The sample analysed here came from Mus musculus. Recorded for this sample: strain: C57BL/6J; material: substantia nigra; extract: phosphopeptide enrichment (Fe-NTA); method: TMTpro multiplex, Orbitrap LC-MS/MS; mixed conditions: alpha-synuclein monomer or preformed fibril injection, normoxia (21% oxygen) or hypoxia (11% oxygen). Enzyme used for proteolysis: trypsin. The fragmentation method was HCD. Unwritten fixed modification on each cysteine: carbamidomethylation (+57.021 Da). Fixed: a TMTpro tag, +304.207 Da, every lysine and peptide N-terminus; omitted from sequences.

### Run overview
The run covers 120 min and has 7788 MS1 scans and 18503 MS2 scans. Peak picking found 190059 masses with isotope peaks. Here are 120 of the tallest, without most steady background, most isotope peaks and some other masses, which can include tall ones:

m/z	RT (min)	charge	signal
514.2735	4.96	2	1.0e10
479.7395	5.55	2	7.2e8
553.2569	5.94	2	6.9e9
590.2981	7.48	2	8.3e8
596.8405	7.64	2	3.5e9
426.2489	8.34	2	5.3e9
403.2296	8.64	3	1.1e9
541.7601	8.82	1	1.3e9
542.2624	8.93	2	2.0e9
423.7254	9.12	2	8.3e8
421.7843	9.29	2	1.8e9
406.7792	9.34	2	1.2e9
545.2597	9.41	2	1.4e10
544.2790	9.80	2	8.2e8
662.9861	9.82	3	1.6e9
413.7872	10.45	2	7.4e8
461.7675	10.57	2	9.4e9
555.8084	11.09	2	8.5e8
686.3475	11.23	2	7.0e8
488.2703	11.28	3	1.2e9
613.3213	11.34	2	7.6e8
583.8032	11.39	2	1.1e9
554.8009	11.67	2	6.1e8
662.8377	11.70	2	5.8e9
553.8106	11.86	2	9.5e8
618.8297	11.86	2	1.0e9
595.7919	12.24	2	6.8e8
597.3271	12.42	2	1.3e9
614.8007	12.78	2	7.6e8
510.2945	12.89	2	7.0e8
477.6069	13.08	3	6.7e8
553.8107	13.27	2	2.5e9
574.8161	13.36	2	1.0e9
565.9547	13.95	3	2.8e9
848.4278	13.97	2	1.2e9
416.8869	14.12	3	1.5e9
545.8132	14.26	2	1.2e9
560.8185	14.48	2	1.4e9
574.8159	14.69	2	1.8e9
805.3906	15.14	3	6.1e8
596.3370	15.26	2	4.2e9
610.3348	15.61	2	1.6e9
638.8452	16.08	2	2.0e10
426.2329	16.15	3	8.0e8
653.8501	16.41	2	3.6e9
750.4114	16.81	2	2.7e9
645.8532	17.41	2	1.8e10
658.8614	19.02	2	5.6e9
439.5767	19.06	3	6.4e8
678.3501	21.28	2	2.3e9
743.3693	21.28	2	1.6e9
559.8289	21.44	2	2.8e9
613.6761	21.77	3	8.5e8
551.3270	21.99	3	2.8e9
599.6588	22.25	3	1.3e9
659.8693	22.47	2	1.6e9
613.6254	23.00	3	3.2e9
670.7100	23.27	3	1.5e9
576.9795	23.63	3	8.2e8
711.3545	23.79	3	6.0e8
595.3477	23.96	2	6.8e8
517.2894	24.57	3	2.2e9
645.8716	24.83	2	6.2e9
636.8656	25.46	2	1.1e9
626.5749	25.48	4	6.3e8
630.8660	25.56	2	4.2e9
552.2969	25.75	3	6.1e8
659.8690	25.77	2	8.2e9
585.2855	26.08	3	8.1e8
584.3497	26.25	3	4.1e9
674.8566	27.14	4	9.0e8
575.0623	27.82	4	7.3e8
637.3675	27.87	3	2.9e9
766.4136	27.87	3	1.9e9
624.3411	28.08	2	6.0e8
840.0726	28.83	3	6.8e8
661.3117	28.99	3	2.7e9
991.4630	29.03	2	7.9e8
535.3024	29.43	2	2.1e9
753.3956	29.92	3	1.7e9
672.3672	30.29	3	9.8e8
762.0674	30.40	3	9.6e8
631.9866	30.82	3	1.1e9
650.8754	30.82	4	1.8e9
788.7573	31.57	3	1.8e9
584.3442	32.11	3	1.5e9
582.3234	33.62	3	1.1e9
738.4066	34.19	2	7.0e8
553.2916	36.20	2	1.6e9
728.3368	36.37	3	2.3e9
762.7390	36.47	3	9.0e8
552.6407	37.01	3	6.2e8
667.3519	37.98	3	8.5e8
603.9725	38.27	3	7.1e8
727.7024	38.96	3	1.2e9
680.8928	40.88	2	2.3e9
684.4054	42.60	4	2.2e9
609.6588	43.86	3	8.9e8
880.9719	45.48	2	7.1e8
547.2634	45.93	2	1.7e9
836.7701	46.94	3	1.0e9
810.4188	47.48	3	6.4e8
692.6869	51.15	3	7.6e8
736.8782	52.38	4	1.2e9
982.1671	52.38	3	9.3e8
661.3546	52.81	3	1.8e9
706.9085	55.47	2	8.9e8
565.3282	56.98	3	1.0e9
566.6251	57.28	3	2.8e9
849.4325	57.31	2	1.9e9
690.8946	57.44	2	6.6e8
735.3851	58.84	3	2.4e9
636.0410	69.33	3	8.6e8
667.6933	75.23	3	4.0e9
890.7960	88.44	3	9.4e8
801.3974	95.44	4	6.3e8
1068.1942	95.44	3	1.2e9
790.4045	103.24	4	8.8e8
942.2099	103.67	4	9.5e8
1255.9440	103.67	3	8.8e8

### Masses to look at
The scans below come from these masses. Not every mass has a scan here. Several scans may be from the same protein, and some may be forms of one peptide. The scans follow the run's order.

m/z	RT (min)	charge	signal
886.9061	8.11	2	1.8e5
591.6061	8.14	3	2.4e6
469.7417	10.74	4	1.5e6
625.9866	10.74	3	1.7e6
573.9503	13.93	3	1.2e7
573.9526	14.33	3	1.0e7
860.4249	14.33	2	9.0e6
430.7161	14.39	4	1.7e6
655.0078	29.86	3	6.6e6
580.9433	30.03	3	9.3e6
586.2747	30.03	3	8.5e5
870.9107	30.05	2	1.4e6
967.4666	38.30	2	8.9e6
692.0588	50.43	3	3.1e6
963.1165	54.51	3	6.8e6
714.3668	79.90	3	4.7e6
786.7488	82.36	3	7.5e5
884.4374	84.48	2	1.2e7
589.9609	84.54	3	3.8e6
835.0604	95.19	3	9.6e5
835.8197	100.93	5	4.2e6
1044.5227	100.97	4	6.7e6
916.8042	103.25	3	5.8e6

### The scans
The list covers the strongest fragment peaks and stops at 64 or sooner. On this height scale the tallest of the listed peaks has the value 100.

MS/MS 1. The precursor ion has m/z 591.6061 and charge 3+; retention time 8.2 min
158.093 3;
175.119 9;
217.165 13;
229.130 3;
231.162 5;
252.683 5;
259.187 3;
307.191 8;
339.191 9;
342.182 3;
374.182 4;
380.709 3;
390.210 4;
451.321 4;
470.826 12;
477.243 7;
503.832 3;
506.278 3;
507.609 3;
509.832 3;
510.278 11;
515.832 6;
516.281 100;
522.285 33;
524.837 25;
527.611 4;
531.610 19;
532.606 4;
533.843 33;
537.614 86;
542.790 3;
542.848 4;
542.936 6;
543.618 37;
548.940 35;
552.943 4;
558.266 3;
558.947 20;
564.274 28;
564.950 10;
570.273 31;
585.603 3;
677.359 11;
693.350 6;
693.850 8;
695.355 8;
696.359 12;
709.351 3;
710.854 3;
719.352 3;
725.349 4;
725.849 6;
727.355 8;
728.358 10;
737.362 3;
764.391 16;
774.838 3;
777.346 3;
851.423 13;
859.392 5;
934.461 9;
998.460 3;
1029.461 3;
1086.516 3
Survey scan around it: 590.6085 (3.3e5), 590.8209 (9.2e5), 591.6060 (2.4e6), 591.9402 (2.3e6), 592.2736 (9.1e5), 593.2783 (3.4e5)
Peak identities: 158.093 y1-NH3, 175.119 y1, 229.130 y2-NH3, 231.162 b1(2+), 339.191 b3-H3PO4(2+), 374.182 y8-NH3(2+), 390.210 y4, 477.243 y5, 558.947 parent-H3PO4(3+), 564.274 y6, 570.273 parent-CH4SO(3+), 585.603 parent-H2O(3+), 677.359 y7, 764.391 y8, 851.423 y9, 934.461 y10-CH4SO, 998.460 y10
Best hit: RM[Oxidation]S[Phospho]M[Oxidation]SSISSGSAR (95%)
From: Serine/threonine-protein kinase 32C (Stk32c, Q8QZV4)

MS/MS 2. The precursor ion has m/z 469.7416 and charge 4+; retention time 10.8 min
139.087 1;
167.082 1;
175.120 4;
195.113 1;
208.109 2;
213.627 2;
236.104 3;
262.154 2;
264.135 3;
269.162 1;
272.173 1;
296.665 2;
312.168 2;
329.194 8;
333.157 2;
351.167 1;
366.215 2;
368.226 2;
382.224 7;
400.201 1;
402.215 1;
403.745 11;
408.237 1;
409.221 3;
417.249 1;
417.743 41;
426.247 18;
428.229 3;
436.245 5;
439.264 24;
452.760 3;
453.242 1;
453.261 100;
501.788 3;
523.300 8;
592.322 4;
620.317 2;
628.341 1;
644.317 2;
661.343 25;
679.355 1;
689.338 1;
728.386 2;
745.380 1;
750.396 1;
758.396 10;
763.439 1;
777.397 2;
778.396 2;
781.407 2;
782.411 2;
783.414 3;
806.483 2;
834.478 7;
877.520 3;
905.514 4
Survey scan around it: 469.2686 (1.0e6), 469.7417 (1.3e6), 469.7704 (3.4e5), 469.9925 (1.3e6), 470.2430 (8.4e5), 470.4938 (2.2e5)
Peak identities: 175.120 y1, 195.113 internal PP, 213.627 y4(2+), 262.154 y5(2+), 296.665 y6-H3PO4(2+), 312.168 y3-NH3, 329.194 y3, 382.224 b5(2+), 408.237 y4-H2O, 409.221 y4-NH3, 417.743 b6(2+), 426.247 y4, 453.261 b7(2+), 501.788 b8(2+), 523.300 y5, 592.322 y6-H3PO4, 628.341 b11-H3PO4(2+), 679.355 y7-H3PO4, 763.439 b5, 806.483 a6, 834.478 b6, 877.520 a7, 905.514 b7
Best hit: RGSSAAAPPSS[Phospho]PPPGR (95%)
From: Serine/threonine-protein kinase 32C (Stk32c, Q8QZV4)

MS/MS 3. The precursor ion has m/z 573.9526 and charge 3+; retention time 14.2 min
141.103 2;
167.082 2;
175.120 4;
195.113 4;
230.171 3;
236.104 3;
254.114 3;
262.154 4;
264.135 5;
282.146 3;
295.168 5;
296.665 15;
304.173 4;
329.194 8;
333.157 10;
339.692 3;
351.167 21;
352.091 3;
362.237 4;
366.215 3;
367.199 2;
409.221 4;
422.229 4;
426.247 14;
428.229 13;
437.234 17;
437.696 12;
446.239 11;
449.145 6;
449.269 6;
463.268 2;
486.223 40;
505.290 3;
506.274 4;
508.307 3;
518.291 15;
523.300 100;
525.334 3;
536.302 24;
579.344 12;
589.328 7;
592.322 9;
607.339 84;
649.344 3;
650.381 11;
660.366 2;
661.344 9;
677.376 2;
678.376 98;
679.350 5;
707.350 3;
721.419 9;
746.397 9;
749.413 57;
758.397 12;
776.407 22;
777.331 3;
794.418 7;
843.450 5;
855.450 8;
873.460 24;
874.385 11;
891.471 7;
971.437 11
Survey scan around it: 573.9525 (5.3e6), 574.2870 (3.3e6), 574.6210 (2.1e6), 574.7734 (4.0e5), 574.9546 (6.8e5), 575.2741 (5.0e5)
Compared with scan 2, this peptide measures about 156.10 Da lighter. Recurring here: that scan's y1, y3, y4, y5 and y5(2+). Moved by the same mass: that scan's b5 to 607.339 (b4 here), b6 to 678.376 (b5 here), b7 to 749.413 (b6 here).
Peak identities: 175.120 y1, 195.113 internal PP, 262.154 y5(2+), 264.135 internal PPS-H2O, 282.146 internal PPS, 296.665 y6-H3PO4(2+), 329.194 y3, 352.091 internal PSS[Phospho], 362.237 b1, 409.221 y4-NH3, 426.247 y4, 437.234 y9-H3PO4(2+), 437.696 y8(2+), 449.145 internal PPSS[Phospho], 449.269 b2, 486.223 y9(2+), 506.274 y5-NH3, 508.307 a3, 518.291 b3-H2O, 523.300 y5, 536.302 b3, 579.344 a4, 589.328 b4-H2O, 592.322 y6-H3PO4, 607.339 b4, 650.381 a5, 660.366 b5-H2O, 678.376 b5, 679.350 y7-H3PO4, 721.419 a6, 749.413 b6, 776.407 y8-H3PO4, 777.331 y7, 873.460 y9-H3PO4, 874.385 y8, 971.437 y9
Best hit: GSSAAAPPSS[Phospho]PPPGR (98%)
From: Serine/threonine-protein kinase 32C (Stk32c, Q8QZV4)

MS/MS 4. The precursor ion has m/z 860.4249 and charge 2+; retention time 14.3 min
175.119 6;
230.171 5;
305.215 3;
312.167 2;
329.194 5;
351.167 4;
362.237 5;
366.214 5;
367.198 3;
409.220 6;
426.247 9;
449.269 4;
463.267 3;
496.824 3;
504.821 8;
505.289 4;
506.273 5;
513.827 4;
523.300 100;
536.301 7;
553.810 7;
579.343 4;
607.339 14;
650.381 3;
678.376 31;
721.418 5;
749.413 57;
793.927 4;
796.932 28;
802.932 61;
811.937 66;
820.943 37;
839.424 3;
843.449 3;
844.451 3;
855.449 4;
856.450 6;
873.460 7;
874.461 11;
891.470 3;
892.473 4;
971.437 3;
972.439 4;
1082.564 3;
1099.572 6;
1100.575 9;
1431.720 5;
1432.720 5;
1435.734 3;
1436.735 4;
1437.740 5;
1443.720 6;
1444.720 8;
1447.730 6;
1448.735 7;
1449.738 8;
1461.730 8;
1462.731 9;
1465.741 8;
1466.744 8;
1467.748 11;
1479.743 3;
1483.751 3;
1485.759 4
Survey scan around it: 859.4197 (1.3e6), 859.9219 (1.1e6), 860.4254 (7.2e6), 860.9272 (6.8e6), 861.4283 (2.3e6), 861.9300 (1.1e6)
The same neutral mass as scan 3, at another charge and at about the same time. Recurring here: that scan's b4, b5, b6, y1, y3, y4, y5 and y9.
Peak identities: 175.119 y1, 305.215 tag ion, 312.167 y3-NH3, 329.194 y3, 362.237 b1, 409.220 y4-NH3, 426.247 y4, 449.269 b2, 506.273 y5-NH3, 523.300 y5, 536.301 b3, 579.343 a4, 607.339 b4, 650.381 a5, 678.376 b5, 721.418 a6, 749.413 b6, 873.460 y9-H3PO4, 971.437 y9, 972.439 y9 isotope, 1099.572 b10-H3PO4
Best hit: GSSAAAPPSS[Phospho]PPPGR (90%); or GSSAAAPPS[Phospho]SPPPGR (10%)
Same sequence; the site is what is uncertain.
From: Serine/threonine-protein kinase 32C (Stk32c, Q8QZV4)

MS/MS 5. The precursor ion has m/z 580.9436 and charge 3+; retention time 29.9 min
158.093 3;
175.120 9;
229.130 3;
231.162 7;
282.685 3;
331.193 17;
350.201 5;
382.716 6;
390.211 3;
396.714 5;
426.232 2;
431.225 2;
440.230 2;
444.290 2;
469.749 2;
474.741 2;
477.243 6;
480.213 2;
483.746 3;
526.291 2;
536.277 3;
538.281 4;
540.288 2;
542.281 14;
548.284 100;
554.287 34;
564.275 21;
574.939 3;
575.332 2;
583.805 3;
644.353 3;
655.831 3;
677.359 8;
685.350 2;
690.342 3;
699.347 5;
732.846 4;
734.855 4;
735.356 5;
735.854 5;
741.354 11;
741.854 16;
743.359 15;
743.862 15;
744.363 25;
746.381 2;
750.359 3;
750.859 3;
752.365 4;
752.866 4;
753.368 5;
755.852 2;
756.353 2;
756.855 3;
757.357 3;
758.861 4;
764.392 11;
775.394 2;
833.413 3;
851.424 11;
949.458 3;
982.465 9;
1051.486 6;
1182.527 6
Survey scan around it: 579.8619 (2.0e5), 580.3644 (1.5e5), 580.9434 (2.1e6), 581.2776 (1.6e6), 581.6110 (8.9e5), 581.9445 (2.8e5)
Against scan 1, this peptide measures about 31.99 Da lighter. Shared peaks include scan 1's b1(2+), y1, y4, y5, y6, y7, y8 and y9.
Peak identities: 158.093 y1-NH3, 175.120 y1, 229.130 y2-NH3, 231.162 b1(2+), 331.193 b3-H3PO4(2+), 390.211 y4, 396.714 b4-H3PO4(2+), 440.230 b5-H3PO4(2+), 477.243 y5, 480.213 b5-H2O(2+), 483.746 b6-H3PO4(2+), 540.288 b7-H3PO4(2+), 548.284 parent-H3PO4(3+), 564.275 y6, 574.939 parent-H2O(3+), 575.332 b2-NH3, 583.805 b8-H3PO4(2+), 655.831 b10-H3PO4(2+), 677.359 y7, 699.347 b11-H3PO4(2+), 746.381 y8-H2O, 764.392 y8, 833.413 y9-H2O, 851.424 y9, 982.465 y10, 1051.486 y11-H3PO4, 1182.527 y12-H3PO4
Best hit: RMS[Phospho]MSSISSGSAR (99%)
From: Serine/threonine-protein kinase 32C (Stk32c, Q8QZV4)

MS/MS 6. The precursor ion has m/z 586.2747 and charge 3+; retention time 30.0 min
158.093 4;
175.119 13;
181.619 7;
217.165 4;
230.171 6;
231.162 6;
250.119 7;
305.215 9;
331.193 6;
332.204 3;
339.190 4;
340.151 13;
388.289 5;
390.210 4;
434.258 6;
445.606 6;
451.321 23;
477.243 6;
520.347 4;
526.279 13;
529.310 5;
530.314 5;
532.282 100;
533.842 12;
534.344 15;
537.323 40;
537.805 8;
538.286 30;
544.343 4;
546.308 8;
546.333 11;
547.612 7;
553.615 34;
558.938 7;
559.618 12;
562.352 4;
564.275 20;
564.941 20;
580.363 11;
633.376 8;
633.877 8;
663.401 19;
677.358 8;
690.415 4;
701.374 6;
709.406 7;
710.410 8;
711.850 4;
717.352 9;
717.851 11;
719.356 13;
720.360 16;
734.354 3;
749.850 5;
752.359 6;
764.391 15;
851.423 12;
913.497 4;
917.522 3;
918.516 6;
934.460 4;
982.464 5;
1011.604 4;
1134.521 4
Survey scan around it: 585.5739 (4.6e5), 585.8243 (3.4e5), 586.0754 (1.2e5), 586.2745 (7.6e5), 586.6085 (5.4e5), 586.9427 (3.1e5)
Against scan 1, this peptide measures about 15.99 Da lighter. The peaks in common include that scan's b1(2+), y1, y4, y5, y6, y7, y8 and y9.
Peak identities: 158.093 y1-NH3, 175.119 y1, 231.162 b1(2+), 305.215 tag ion, 331.193 b3-H3PO4(2+), 390.210 y4, 477.243 y5, 553.615 parent-H3PO4(3+), 564.275 y6, 564.941 parent-CH4SO(3+), 677.358 y7, 764.391 y8, 851.423 y9, 934.460 y10-CH4SO
Best hit: RMS[Phospho]M[Oxidation]SSISSGSAR (85%); or RM[Oxidation]S[Phospho]MSSISSGSAR (10%)
Same sequence; the site is what is uncertain.
From: Serine/threonine-protein kinase 32C (Stk32c, Q8QZV4)

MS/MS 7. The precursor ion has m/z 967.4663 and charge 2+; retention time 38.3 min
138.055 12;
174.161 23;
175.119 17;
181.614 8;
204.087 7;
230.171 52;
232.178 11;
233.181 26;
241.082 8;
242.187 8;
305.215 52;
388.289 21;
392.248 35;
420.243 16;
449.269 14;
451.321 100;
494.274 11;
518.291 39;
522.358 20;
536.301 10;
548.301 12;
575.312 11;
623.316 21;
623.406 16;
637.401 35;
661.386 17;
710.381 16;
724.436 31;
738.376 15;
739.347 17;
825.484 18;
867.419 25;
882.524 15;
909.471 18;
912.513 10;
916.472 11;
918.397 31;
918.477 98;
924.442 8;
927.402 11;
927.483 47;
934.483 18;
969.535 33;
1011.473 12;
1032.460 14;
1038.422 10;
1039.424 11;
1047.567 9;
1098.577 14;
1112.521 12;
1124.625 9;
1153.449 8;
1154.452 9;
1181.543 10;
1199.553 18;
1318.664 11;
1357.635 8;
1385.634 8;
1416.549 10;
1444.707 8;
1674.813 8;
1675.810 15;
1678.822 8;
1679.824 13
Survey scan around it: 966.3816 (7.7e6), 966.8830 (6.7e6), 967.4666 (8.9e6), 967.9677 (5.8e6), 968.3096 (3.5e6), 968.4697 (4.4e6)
Peak identities: 305.215 tag ion, 392.248 b1, 449.269 b2, 451.321 y1, 518.291 b3-H3PO4, 575.312 b4-H3PO4, 637.401 y2, 724.436 y3, 738.376 b5-H3PO4, 825.484 y4, 867.419 b6-H3PO4, 912.513 y5, 918.477 parent-H3PO4(2+), 924.442 b7-H3PO4, 969.535 y6, 1011.473 b8-H3PO4, 1098.577 y7, 1112.521 b9-H3PO4, 1199.553 b10-H3PO4, 1318.664 y9, 1385.634 b11-H3PO4, 1444.707 y11-H3PO4
Best hit: SGS[Phospho]GYEGSTSWK (99%)
From: C-type lectin domain family 2 member L (Clec2l, P0C7M9)

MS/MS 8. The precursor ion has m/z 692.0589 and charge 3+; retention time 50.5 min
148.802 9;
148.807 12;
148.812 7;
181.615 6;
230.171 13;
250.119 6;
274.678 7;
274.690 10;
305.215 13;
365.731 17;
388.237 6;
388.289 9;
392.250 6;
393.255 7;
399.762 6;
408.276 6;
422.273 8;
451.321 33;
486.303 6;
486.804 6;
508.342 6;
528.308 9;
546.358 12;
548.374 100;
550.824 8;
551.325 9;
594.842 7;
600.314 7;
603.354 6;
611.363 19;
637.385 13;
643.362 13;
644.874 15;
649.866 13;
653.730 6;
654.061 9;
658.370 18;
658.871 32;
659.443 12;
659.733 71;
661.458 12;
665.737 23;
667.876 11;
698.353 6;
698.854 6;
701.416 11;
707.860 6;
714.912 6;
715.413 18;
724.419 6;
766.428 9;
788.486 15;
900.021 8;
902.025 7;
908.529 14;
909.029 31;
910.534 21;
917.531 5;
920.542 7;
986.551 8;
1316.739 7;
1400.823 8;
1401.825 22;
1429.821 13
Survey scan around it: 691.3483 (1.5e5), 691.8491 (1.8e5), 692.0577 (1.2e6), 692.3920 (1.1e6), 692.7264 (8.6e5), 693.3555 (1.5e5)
Peak identities: 274.678 b2(2+), 274.690 y2(2+), 305.215 tag ion, 365.731 b4-H3PO4(2+), 392.250 b1, 422.273 b5-H3PO4(2+), 451.321 y1, 486.303 b6-H3PO4(2+), 486.804 b6-H3PO4(2+) isotope, 548.374 y2, 550.824 b7-H3PO4(2+), 551.325 b7-H3PO4(2+) isotope, 658.370 b9-H3PO4(2+), 661.458 y3, 698.353 b9-H2O(2+), 698.854 b9-H2O(2+) isotope, 714.912 b10-H3PO4(2+)
Best hit: SRLS[Phospho]LQESQLPK (80%); or S[Phospho]RLSLQESQLPK (20%)
Same sequence; the site is what is uncertain.
From: Pleckstrin homology domain-containing family A member 1 (Plekha1, Q8BUL6)

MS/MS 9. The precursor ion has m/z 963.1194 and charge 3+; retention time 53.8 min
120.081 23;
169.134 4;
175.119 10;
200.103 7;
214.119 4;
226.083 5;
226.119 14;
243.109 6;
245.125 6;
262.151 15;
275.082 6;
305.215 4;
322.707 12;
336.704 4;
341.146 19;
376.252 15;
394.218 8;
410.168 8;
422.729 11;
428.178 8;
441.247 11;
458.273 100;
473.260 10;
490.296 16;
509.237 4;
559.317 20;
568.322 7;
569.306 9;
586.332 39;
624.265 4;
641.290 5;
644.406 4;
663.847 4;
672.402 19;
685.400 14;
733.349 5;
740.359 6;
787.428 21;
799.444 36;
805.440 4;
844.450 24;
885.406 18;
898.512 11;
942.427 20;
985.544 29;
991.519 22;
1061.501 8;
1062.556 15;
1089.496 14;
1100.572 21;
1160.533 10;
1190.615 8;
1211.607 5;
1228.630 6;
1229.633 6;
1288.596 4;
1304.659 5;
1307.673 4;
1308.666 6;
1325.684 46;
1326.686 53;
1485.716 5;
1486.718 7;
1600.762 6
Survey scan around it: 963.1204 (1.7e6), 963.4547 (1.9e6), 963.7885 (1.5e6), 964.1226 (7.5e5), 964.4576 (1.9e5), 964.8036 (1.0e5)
Peak identities: 120.081 F immonium, 175.119 y1, 200.103 internal AQ, 214.119 internal VN, 226.119 internal PQ, 243.109 internal QN, 245.125 y2-NH3, 262.151 y2, 275.082 internal NC, 305.215 tag ion, 341.146 internal PQD, 376.252 b1, 428.178 internal PQDS, 441.247 y4-NH3, 458.273 y4, 490.296 b2, 559.317 b3-H3PO4, 568.322 y5-H2O, 569.306 y5-NH3, 586.332 y5, 641.290 internal PQDSVN, 672.402 b4-H3PO4, 685.400 y6, 787.428 b5-H3PO4, 799.444 y7, 844.450 b6-H3PO4, 885.406 b5, 898.512 y8, 942.427 b6, 985.544 y9, 991.519 b7-H3PO4, 1061.501 a7, 1062.556 b8-H3PO4, 1089.496 b7, 1100.572 y10, 1160.533 b8, 1190.615 b9-H3PO4, 1211.607 y11-NH3, 1228.630 y11, 1229.633 y11 isotope, 1288.596 b9, 1304.659 b10-H3PO4, 1307.673 y12-H2O, 1308.666 y12-NH3, 1325.684 y12, 1326.686 y12 isotope, 1485.716 y13, 1486.718 y13 isotope
Best hit: ANS[Phospho]LDGFAQNCPQDSVNVQPVSR (99%)
From: A-kinase anchor protein SPHKAP (Sphkap, Q6NSW3)

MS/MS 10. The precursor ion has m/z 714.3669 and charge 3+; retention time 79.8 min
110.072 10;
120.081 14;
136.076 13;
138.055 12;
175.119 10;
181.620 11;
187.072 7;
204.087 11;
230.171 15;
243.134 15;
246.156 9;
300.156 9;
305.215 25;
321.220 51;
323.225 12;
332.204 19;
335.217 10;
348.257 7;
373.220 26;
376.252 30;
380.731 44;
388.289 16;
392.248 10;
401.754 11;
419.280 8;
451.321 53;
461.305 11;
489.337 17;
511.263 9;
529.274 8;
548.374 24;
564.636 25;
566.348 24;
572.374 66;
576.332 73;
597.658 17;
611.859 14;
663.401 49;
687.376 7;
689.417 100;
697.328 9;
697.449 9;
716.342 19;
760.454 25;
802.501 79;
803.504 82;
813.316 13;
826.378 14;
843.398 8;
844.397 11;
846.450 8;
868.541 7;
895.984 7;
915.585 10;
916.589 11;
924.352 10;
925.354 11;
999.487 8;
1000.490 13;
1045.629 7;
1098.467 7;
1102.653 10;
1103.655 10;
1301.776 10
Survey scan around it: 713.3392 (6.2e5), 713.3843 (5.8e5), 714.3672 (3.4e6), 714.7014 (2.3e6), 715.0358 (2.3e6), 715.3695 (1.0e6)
Peak identities: 175.119 y1, 300.156 internal LEG, 305.215 tag ion, 373.220 y3, 461.305 b2, 529.274 y5-H3PO4, 576.332 b3, 689.417 b4, 802.501 b5, 803.504 b5 isotope, 813.316 y7, 843.398 y8-H3PO4, 915.585 b6, 916.589 b6 isotope, 924.352 y8-NH3, 925.354 y8-NH3 isotope, 999.487 y10-H3PO4
Best hit: GVDLLLEGVQGESS[Phospho]PTR (75%); or GVDLLLEGVQGES[Phospho]SPTR (25%)
Same sequence; the site is what is uncertain.
From: Ribosomal protein S6 kinase delta-1 (Rps6kc1, Q8BLK9)

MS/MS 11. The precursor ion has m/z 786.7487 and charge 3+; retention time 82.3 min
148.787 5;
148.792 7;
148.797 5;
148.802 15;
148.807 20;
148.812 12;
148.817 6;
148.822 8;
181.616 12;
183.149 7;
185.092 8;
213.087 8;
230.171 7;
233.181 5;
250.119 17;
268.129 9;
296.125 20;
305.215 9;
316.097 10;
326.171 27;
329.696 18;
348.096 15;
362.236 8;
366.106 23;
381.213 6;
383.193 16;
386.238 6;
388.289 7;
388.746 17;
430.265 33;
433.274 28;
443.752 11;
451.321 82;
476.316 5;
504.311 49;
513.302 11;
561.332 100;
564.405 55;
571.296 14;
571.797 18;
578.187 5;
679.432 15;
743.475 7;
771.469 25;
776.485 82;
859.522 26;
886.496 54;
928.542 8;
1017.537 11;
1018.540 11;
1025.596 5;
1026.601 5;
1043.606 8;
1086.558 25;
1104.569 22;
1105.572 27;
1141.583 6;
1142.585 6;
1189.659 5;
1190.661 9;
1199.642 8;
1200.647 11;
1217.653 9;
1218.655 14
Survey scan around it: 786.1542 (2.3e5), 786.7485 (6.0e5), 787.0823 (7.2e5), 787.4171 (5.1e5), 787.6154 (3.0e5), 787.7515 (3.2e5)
Peak identities: 185.092 internal PS, 213.087 internal PD, 305.215 tag ion, 326.171 internal PLD, 348.096 internal PST[Phospho]-H2O, 362.236 b1, 366.106 internal PST[Phospho], 383.193 internal GPLD, 388.746 y4(2+), 430.265 y5-H3PO4(2+), 433.274 b2, 451.321 y1, 476.316 a3, 504.311 b3, 561.332 b4, 564.405 y2, 571.296 y7(2+), 571.797 y7(2+) isotope, 578.187 internal PST[Phospho]PD, 679.432 y3, 743.475 a6, 771.469 b6, 776.485 y4, 859.522 y5-H3PO4, 886.496 b7, 1017.537 b8, 1018.540 b8 isotope, 1043.606 y7-H3PO4, 1086.558 b9-H2O, 1104.569 b9, 1105.572 b9 isotope, 1141.583 y7, 1142.585 y7 isotope, 1189.659 a10, 1199.642 b10-H2O, 1200.647 b10-H2O isotope, 1217.653 b10
Best hit: GAAGPLDMSLPST[Phospho]PDIK (95%)
From: Cyclic AMP-dependent transcription factor ATF-7 (Atf7, Q8R0S1)

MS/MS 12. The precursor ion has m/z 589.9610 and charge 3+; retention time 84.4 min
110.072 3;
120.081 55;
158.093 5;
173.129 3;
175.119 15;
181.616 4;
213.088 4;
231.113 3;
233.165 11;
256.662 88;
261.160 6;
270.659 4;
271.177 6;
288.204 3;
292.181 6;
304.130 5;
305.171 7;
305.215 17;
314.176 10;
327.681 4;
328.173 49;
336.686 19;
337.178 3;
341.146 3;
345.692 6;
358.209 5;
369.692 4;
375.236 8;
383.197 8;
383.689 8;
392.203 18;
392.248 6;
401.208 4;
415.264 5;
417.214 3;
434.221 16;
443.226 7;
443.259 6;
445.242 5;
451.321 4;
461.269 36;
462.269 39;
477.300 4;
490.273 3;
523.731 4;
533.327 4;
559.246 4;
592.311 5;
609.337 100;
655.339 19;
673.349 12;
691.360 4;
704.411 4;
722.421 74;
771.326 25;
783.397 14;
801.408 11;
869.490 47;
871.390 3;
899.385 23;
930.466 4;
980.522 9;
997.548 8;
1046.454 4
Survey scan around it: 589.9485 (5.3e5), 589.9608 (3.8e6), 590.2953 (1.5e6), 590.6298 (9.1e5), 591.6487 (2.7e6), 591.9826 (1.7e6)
Peak identities: 120.081 F immonium, 158.093 y1-NH3, 175.119 y1, 213.088 internal PD, 233.165 internal FL-CO, 261.160 internal FL, 271.177 y2-NH3, 288.204 y2, 305.171 y5(2+), 305.215 tag ion, 341.146 internal PDQ, 358.209 y3-NH3, 375.236 y3, 392.248 b1, 445.242 y4-NH3, 461.269 b2-H3PO4, 462.269 y4, 490.273 y8-H2O(2+), 559.246 b2, 592.311 y5-NH3, 609.337 y5, 673.349 b4-H3PO4, 704.411 y6-H2O, 722.421 y6, 771.326 b4, 801.408 b5-H3PO4, 869.490 y7, 871.390 a5, 899.385 b5, 980.522 y8-NH3, 997.548 y8, 1046.454 b6
Best hit: SS[Phospho]PDQFLFSSLR (99%)
From: Ribosomal protein S6 kinase delta-1 (Rps6kc1, Q8BLK9)

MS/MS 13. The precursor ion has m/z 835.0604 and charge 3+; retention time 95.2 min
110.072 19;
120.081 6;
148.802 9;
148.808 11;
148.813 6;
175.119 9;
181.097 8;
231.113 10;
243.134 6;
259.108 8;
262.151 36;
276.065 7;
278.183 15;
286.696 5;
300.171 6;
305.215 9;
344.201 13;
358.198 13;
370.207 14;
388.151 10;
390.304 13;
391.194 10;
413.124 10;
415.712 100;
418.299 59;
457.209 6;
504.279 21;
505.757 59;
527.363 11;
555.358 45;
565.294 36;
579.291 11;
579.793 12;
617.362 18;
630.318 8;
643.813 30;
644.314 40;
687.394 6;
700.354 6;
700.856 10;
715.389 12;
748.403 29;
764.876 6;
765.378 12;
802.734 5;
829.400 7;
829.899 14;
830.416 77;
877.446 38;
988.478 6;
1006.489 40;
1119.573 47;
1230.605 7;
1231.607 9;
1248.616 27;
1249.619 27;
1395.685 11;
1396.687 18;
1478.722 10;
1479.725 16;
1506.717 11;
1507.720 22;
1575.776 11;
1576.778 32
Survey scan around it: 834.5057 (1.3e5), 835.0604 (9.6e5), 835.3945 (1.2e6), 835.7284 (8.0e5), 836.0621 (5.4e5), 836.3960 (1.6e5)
Peak identities: 110.072 H immonium, 120.081 F immonium, 175.119 y1, 243.134 internal EL, 262.151 y2, 276.065 internal CD, 278.183 b2(2+), 305.215 tag ion, 358.198 b3(2+), 390.304 a1, 391.194 y3, 413.124 internal HCD, 415.712 b4(2+), 418.299 b1, 504.279 y4, 505.757 b6-H3PO4(2+), 527.363 a2, 555.358 b2, 579.291 b7-H3PO4(2+), 579.793 b7-H3PO4(2+) isotope, 617.362 y5, 643.813 b8-H3PO4(2+), 644.314 b8-H3PO4(2+) isotope, 687.394 a3, 700.354 b9-H3PO4(2+), 700.856 b9-H3PO4(2+) isotope, 715.389 b3, 748.403 y6, 764.876 b10-H3PO4(2+), 829.400 b11-H3PO4(2+), 829.899 b11-H3PO4(2+) isotope, 830.416 b4, 877.446 y7, 988.478 y8-H2O, 1006.489 y8, 1119.573 y9, 1230.605 y10-H2O, 1231.607 y10-H2O isotope, 1248.616 y10, 1249.619 y10 isotope, 1395.685 y11, 1396.687 y11 isotope, 1478.722 y12-H3PO4, 1479.725 y12-H3PO4 isotope, 1575.776 y13-H3PO4
Best hit: LHCDPT[Phospho]FELEEMILESR (99%)
From: Serine/threonine-protein kinase 32C (Stk32c, Q8QZV4)

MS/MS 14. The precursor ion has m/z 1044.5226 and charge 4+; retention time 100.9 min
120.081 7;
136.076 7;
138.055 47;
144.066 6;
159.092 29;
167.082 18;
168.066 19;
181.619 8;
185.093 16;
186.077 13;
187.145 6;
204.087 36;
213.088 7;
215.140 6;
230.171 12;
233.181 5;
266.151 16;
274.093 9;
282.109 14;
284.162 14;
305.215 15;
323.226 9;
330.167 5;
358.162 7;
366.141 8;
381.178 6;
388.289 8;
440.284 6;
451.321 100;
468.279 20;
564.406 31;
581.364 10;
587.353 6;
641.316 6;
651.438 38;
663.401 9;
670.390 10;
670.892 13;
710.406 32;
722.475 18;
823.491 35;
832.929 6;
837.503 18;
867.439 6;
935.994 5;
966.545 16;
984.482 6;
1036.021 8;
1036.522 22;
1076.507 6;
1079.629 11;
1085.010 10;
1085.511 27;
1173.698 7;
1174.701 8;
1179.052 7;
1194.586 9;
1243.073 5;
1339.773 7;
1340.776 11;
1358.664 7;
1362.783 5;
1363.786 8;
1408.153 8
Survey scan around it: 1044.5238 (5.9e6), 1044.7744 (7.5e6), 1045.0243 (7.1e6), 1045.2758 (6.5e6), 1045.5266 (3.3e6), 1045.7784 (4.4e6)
Peak identities: 136.076 Y immonium, 159.092 W immonium, 167.082 internal PS-H2O, 185.093 internal PS, 187.145 internal TL-CO, 213.088 internal DP, 215.140 internal TL, 266.151 internal PSV-H2O, 284.162 internal PSV, 305.215 tag ion, 330.167 internal TLD, 358.162 internal LED, 440.284 a1, 451.321 y1, 468.279 b1, 564.406 y2, 581.364 b2, 587.353 b7(2+), 641.316 internal PSVLED, 651.438 y3, 670.390 b9-H3PO4(2+), 670.892 b9-H3PO4(2+) isotope, 710.406 b3, 722.475 y4, 823.491 b4, 837.503 y5, 966.545 y6, 1036.021 b16-H3PO4(2+), 1076.507 b16-NH3(2+), 1079.629 y7, 1085.010 b16(2+), 1173.698 b7, 1174.701 b7 isotope, 1339.773 b9-H3PO4, 1340.776 b9-H3PO4 isotope, 1362.783 y10, 1363.786 y10 isotope
Best hit: YLELPPRPS[Phospho]PESSESDWETLDPSVLEDASLK (95%)
From: Late secretory pathway protein AVL9 homolog (Avl9, Q80U56)

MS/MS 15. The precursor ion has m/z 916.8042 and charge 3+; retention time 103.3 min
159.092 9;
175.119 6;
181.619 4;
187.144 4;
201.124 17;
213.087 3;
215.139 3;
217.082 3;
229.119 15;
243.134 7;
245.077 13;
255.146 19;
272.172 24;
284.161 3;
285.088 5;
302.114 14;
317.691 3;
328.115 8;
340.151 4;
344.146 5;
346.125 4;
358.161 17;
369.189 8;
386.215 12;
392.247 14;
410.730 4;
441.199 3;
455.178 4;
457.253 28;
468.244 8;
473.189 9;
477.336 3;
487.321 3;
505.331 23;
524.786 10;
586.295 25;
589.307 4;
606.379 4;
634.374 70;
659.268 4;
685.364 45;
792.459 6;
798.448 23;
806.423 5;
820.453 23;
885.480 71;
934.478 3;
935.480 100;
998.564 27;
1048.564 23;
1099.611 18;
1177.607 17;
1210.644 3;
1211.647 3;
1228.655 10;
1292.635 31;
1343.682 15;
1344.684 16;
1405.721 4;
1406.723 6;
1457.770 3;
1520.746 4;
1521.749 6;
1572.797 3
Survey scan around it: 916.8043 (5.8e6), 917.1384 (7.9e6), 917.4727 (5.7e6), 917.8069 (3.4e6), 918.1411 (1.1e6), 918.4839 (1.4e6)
Peak identities: 159.092 W immonium, 175.119 y1, 187.144 internal TI-CO, 201.124 internal IS, 215.139 internal TI, 217.082 internal ED-CO, 229.119 internal DL, 243.134 internal IE, 245.077 internal ED, 255.146 y2-NH3, 272.172 y2, 302.114 internal WD, 328.115 internal DET-H2O, 340.151 internal DLE-H2O, 344.146 internal DLD, 346.125 internal DET, 358.161 internal DLE, 369.189 y3-NH3, 386.215 y3, 392.247 b1, 457.253 y4, 473.189 internal DLED, 477.336 a2, 487.321 b2-H2O, 505.331 b2, 586.295 y5, 606.379 a3, 634.374 b3, 685.364 y6, 792.459 a4, 798.448 y7, 820.453 b4, 885.480 y8, 935.480 b5, 998.564 y9, 1048.564 b6, 1099.611 y10, 1177.607 b7, 1210.644 y11-H2O, 1211.647 y11-H2O isotope, 1228.655 y11, 1292.635 b8, 1343.682 y12, 1344.684 y12 isotope, 1405.721 b9, 1406.723 b9 isotope, 1520.746 b10, 1521.749 b10 isotope
Best hit: SIEWDLEDLDETISIVEANPR (99%)
From: Syntaxin-6 (Stx6, Q9JKK1)

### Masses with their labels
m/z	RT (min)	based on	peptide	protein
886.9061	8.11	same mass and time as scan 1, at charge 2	RM[Oxidation]S[Phospho]M[Oxidation]SSISSGSAR	Stk32c
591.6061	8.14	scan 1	RM[Oxidation]S[Phospho]M[Oxidation]SSISSGSAR	Stk32c
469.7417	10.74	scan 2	RGSSAAAPPSS[Phospho]PPPGR	Stk32c
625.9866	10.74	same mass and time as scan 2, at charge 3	RGSSAAAPPSS[Phospho]PPPGR	Stk32c
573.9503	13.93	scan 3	GSSAAAPPSS[Phospho]PPPGR	Stk32c
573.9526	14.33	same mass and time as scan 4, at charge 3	GSSAAAPPSS[Phospho]PPPGR (site uncertain)	Stk32c
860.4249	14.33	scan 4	GSSAAAPPSS[Phospho]PPPGR (site uncertain)	Stk32c
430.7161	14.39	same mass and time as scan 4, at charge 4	GSSAAAPPSS[Phospho]PPPGR (site uncertain)	Stk32c
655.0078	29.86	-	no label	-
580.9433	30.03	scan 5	RMS[Phospho]MSSISSGSAR	Stk32c
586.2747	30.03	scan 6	RMS[Phospho]M[Oxidation]SSISSGSAR (site uncertain)	Stk32c
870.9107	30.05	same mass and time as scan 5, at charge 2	RMS[Phospho]MSSISSGSAR	Stk32c
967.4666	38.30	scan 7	SGS[Phospho]GYEGSTSWK	Clec2l
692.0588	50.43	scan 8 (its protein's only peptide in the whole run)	SRLS[Phospho]LQESQLPK (site uncertain)	Plekha1 (rests on one peptide)
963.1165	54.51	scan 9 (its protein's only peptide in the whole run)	ANS[Phospho]LDGFAQNCPQDSVNVQPVSR	Sphkap (rests on one peptide)
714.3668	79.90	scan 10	GVDLLLEGVQGESS[Phospho]PTR (site uncertain)	Rps6kc1
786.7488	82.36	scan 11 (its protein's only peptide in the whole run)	GAAGPLDMSLPST[Phospho]PDIK	Atf7 (rests on one peptide)
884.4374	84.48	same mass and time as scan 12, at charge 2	SS[Phospho]PDQFLFSSLR	Rps6kc1
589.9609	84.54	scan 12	SS[Phospho]PDQFLFSSLR	Rps6kc1
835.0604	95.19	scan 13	LHCDPT[Phospho]FELEEMILESR	Stk32c
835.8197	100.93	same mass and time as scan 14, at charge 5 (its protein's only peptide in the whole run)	YLELPPRPS[Phospho]PESSESDWETLDPSVLEDASLK	Avl9 (rests on one peptide)
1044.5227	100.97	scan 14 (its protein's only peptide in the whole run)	YLELPPRPS[Phospho]PESSESDWETLDPSVLEDASLK	Avl9 (rests on one peptide)
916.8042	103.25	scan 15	SIEWDLEDLDETISIVEANPR	Stx6

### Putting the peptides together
- Scans 1, 2, 3, 4, 5, 6 and 13: 4 peptides of Serine/threonine-protein kinase 32C (Stk32c, Q8QZV4). These scans cover residues 8-23, 67-79 and 378-394 of its 488 residues.
- Scans 10 and 12: 2 peptides of Ribosomal protein S6 kinase delta-1 (Rps6kc1, Q8BLK9). These scans cover residues 268-284 and 778-789 of its 1056 residues.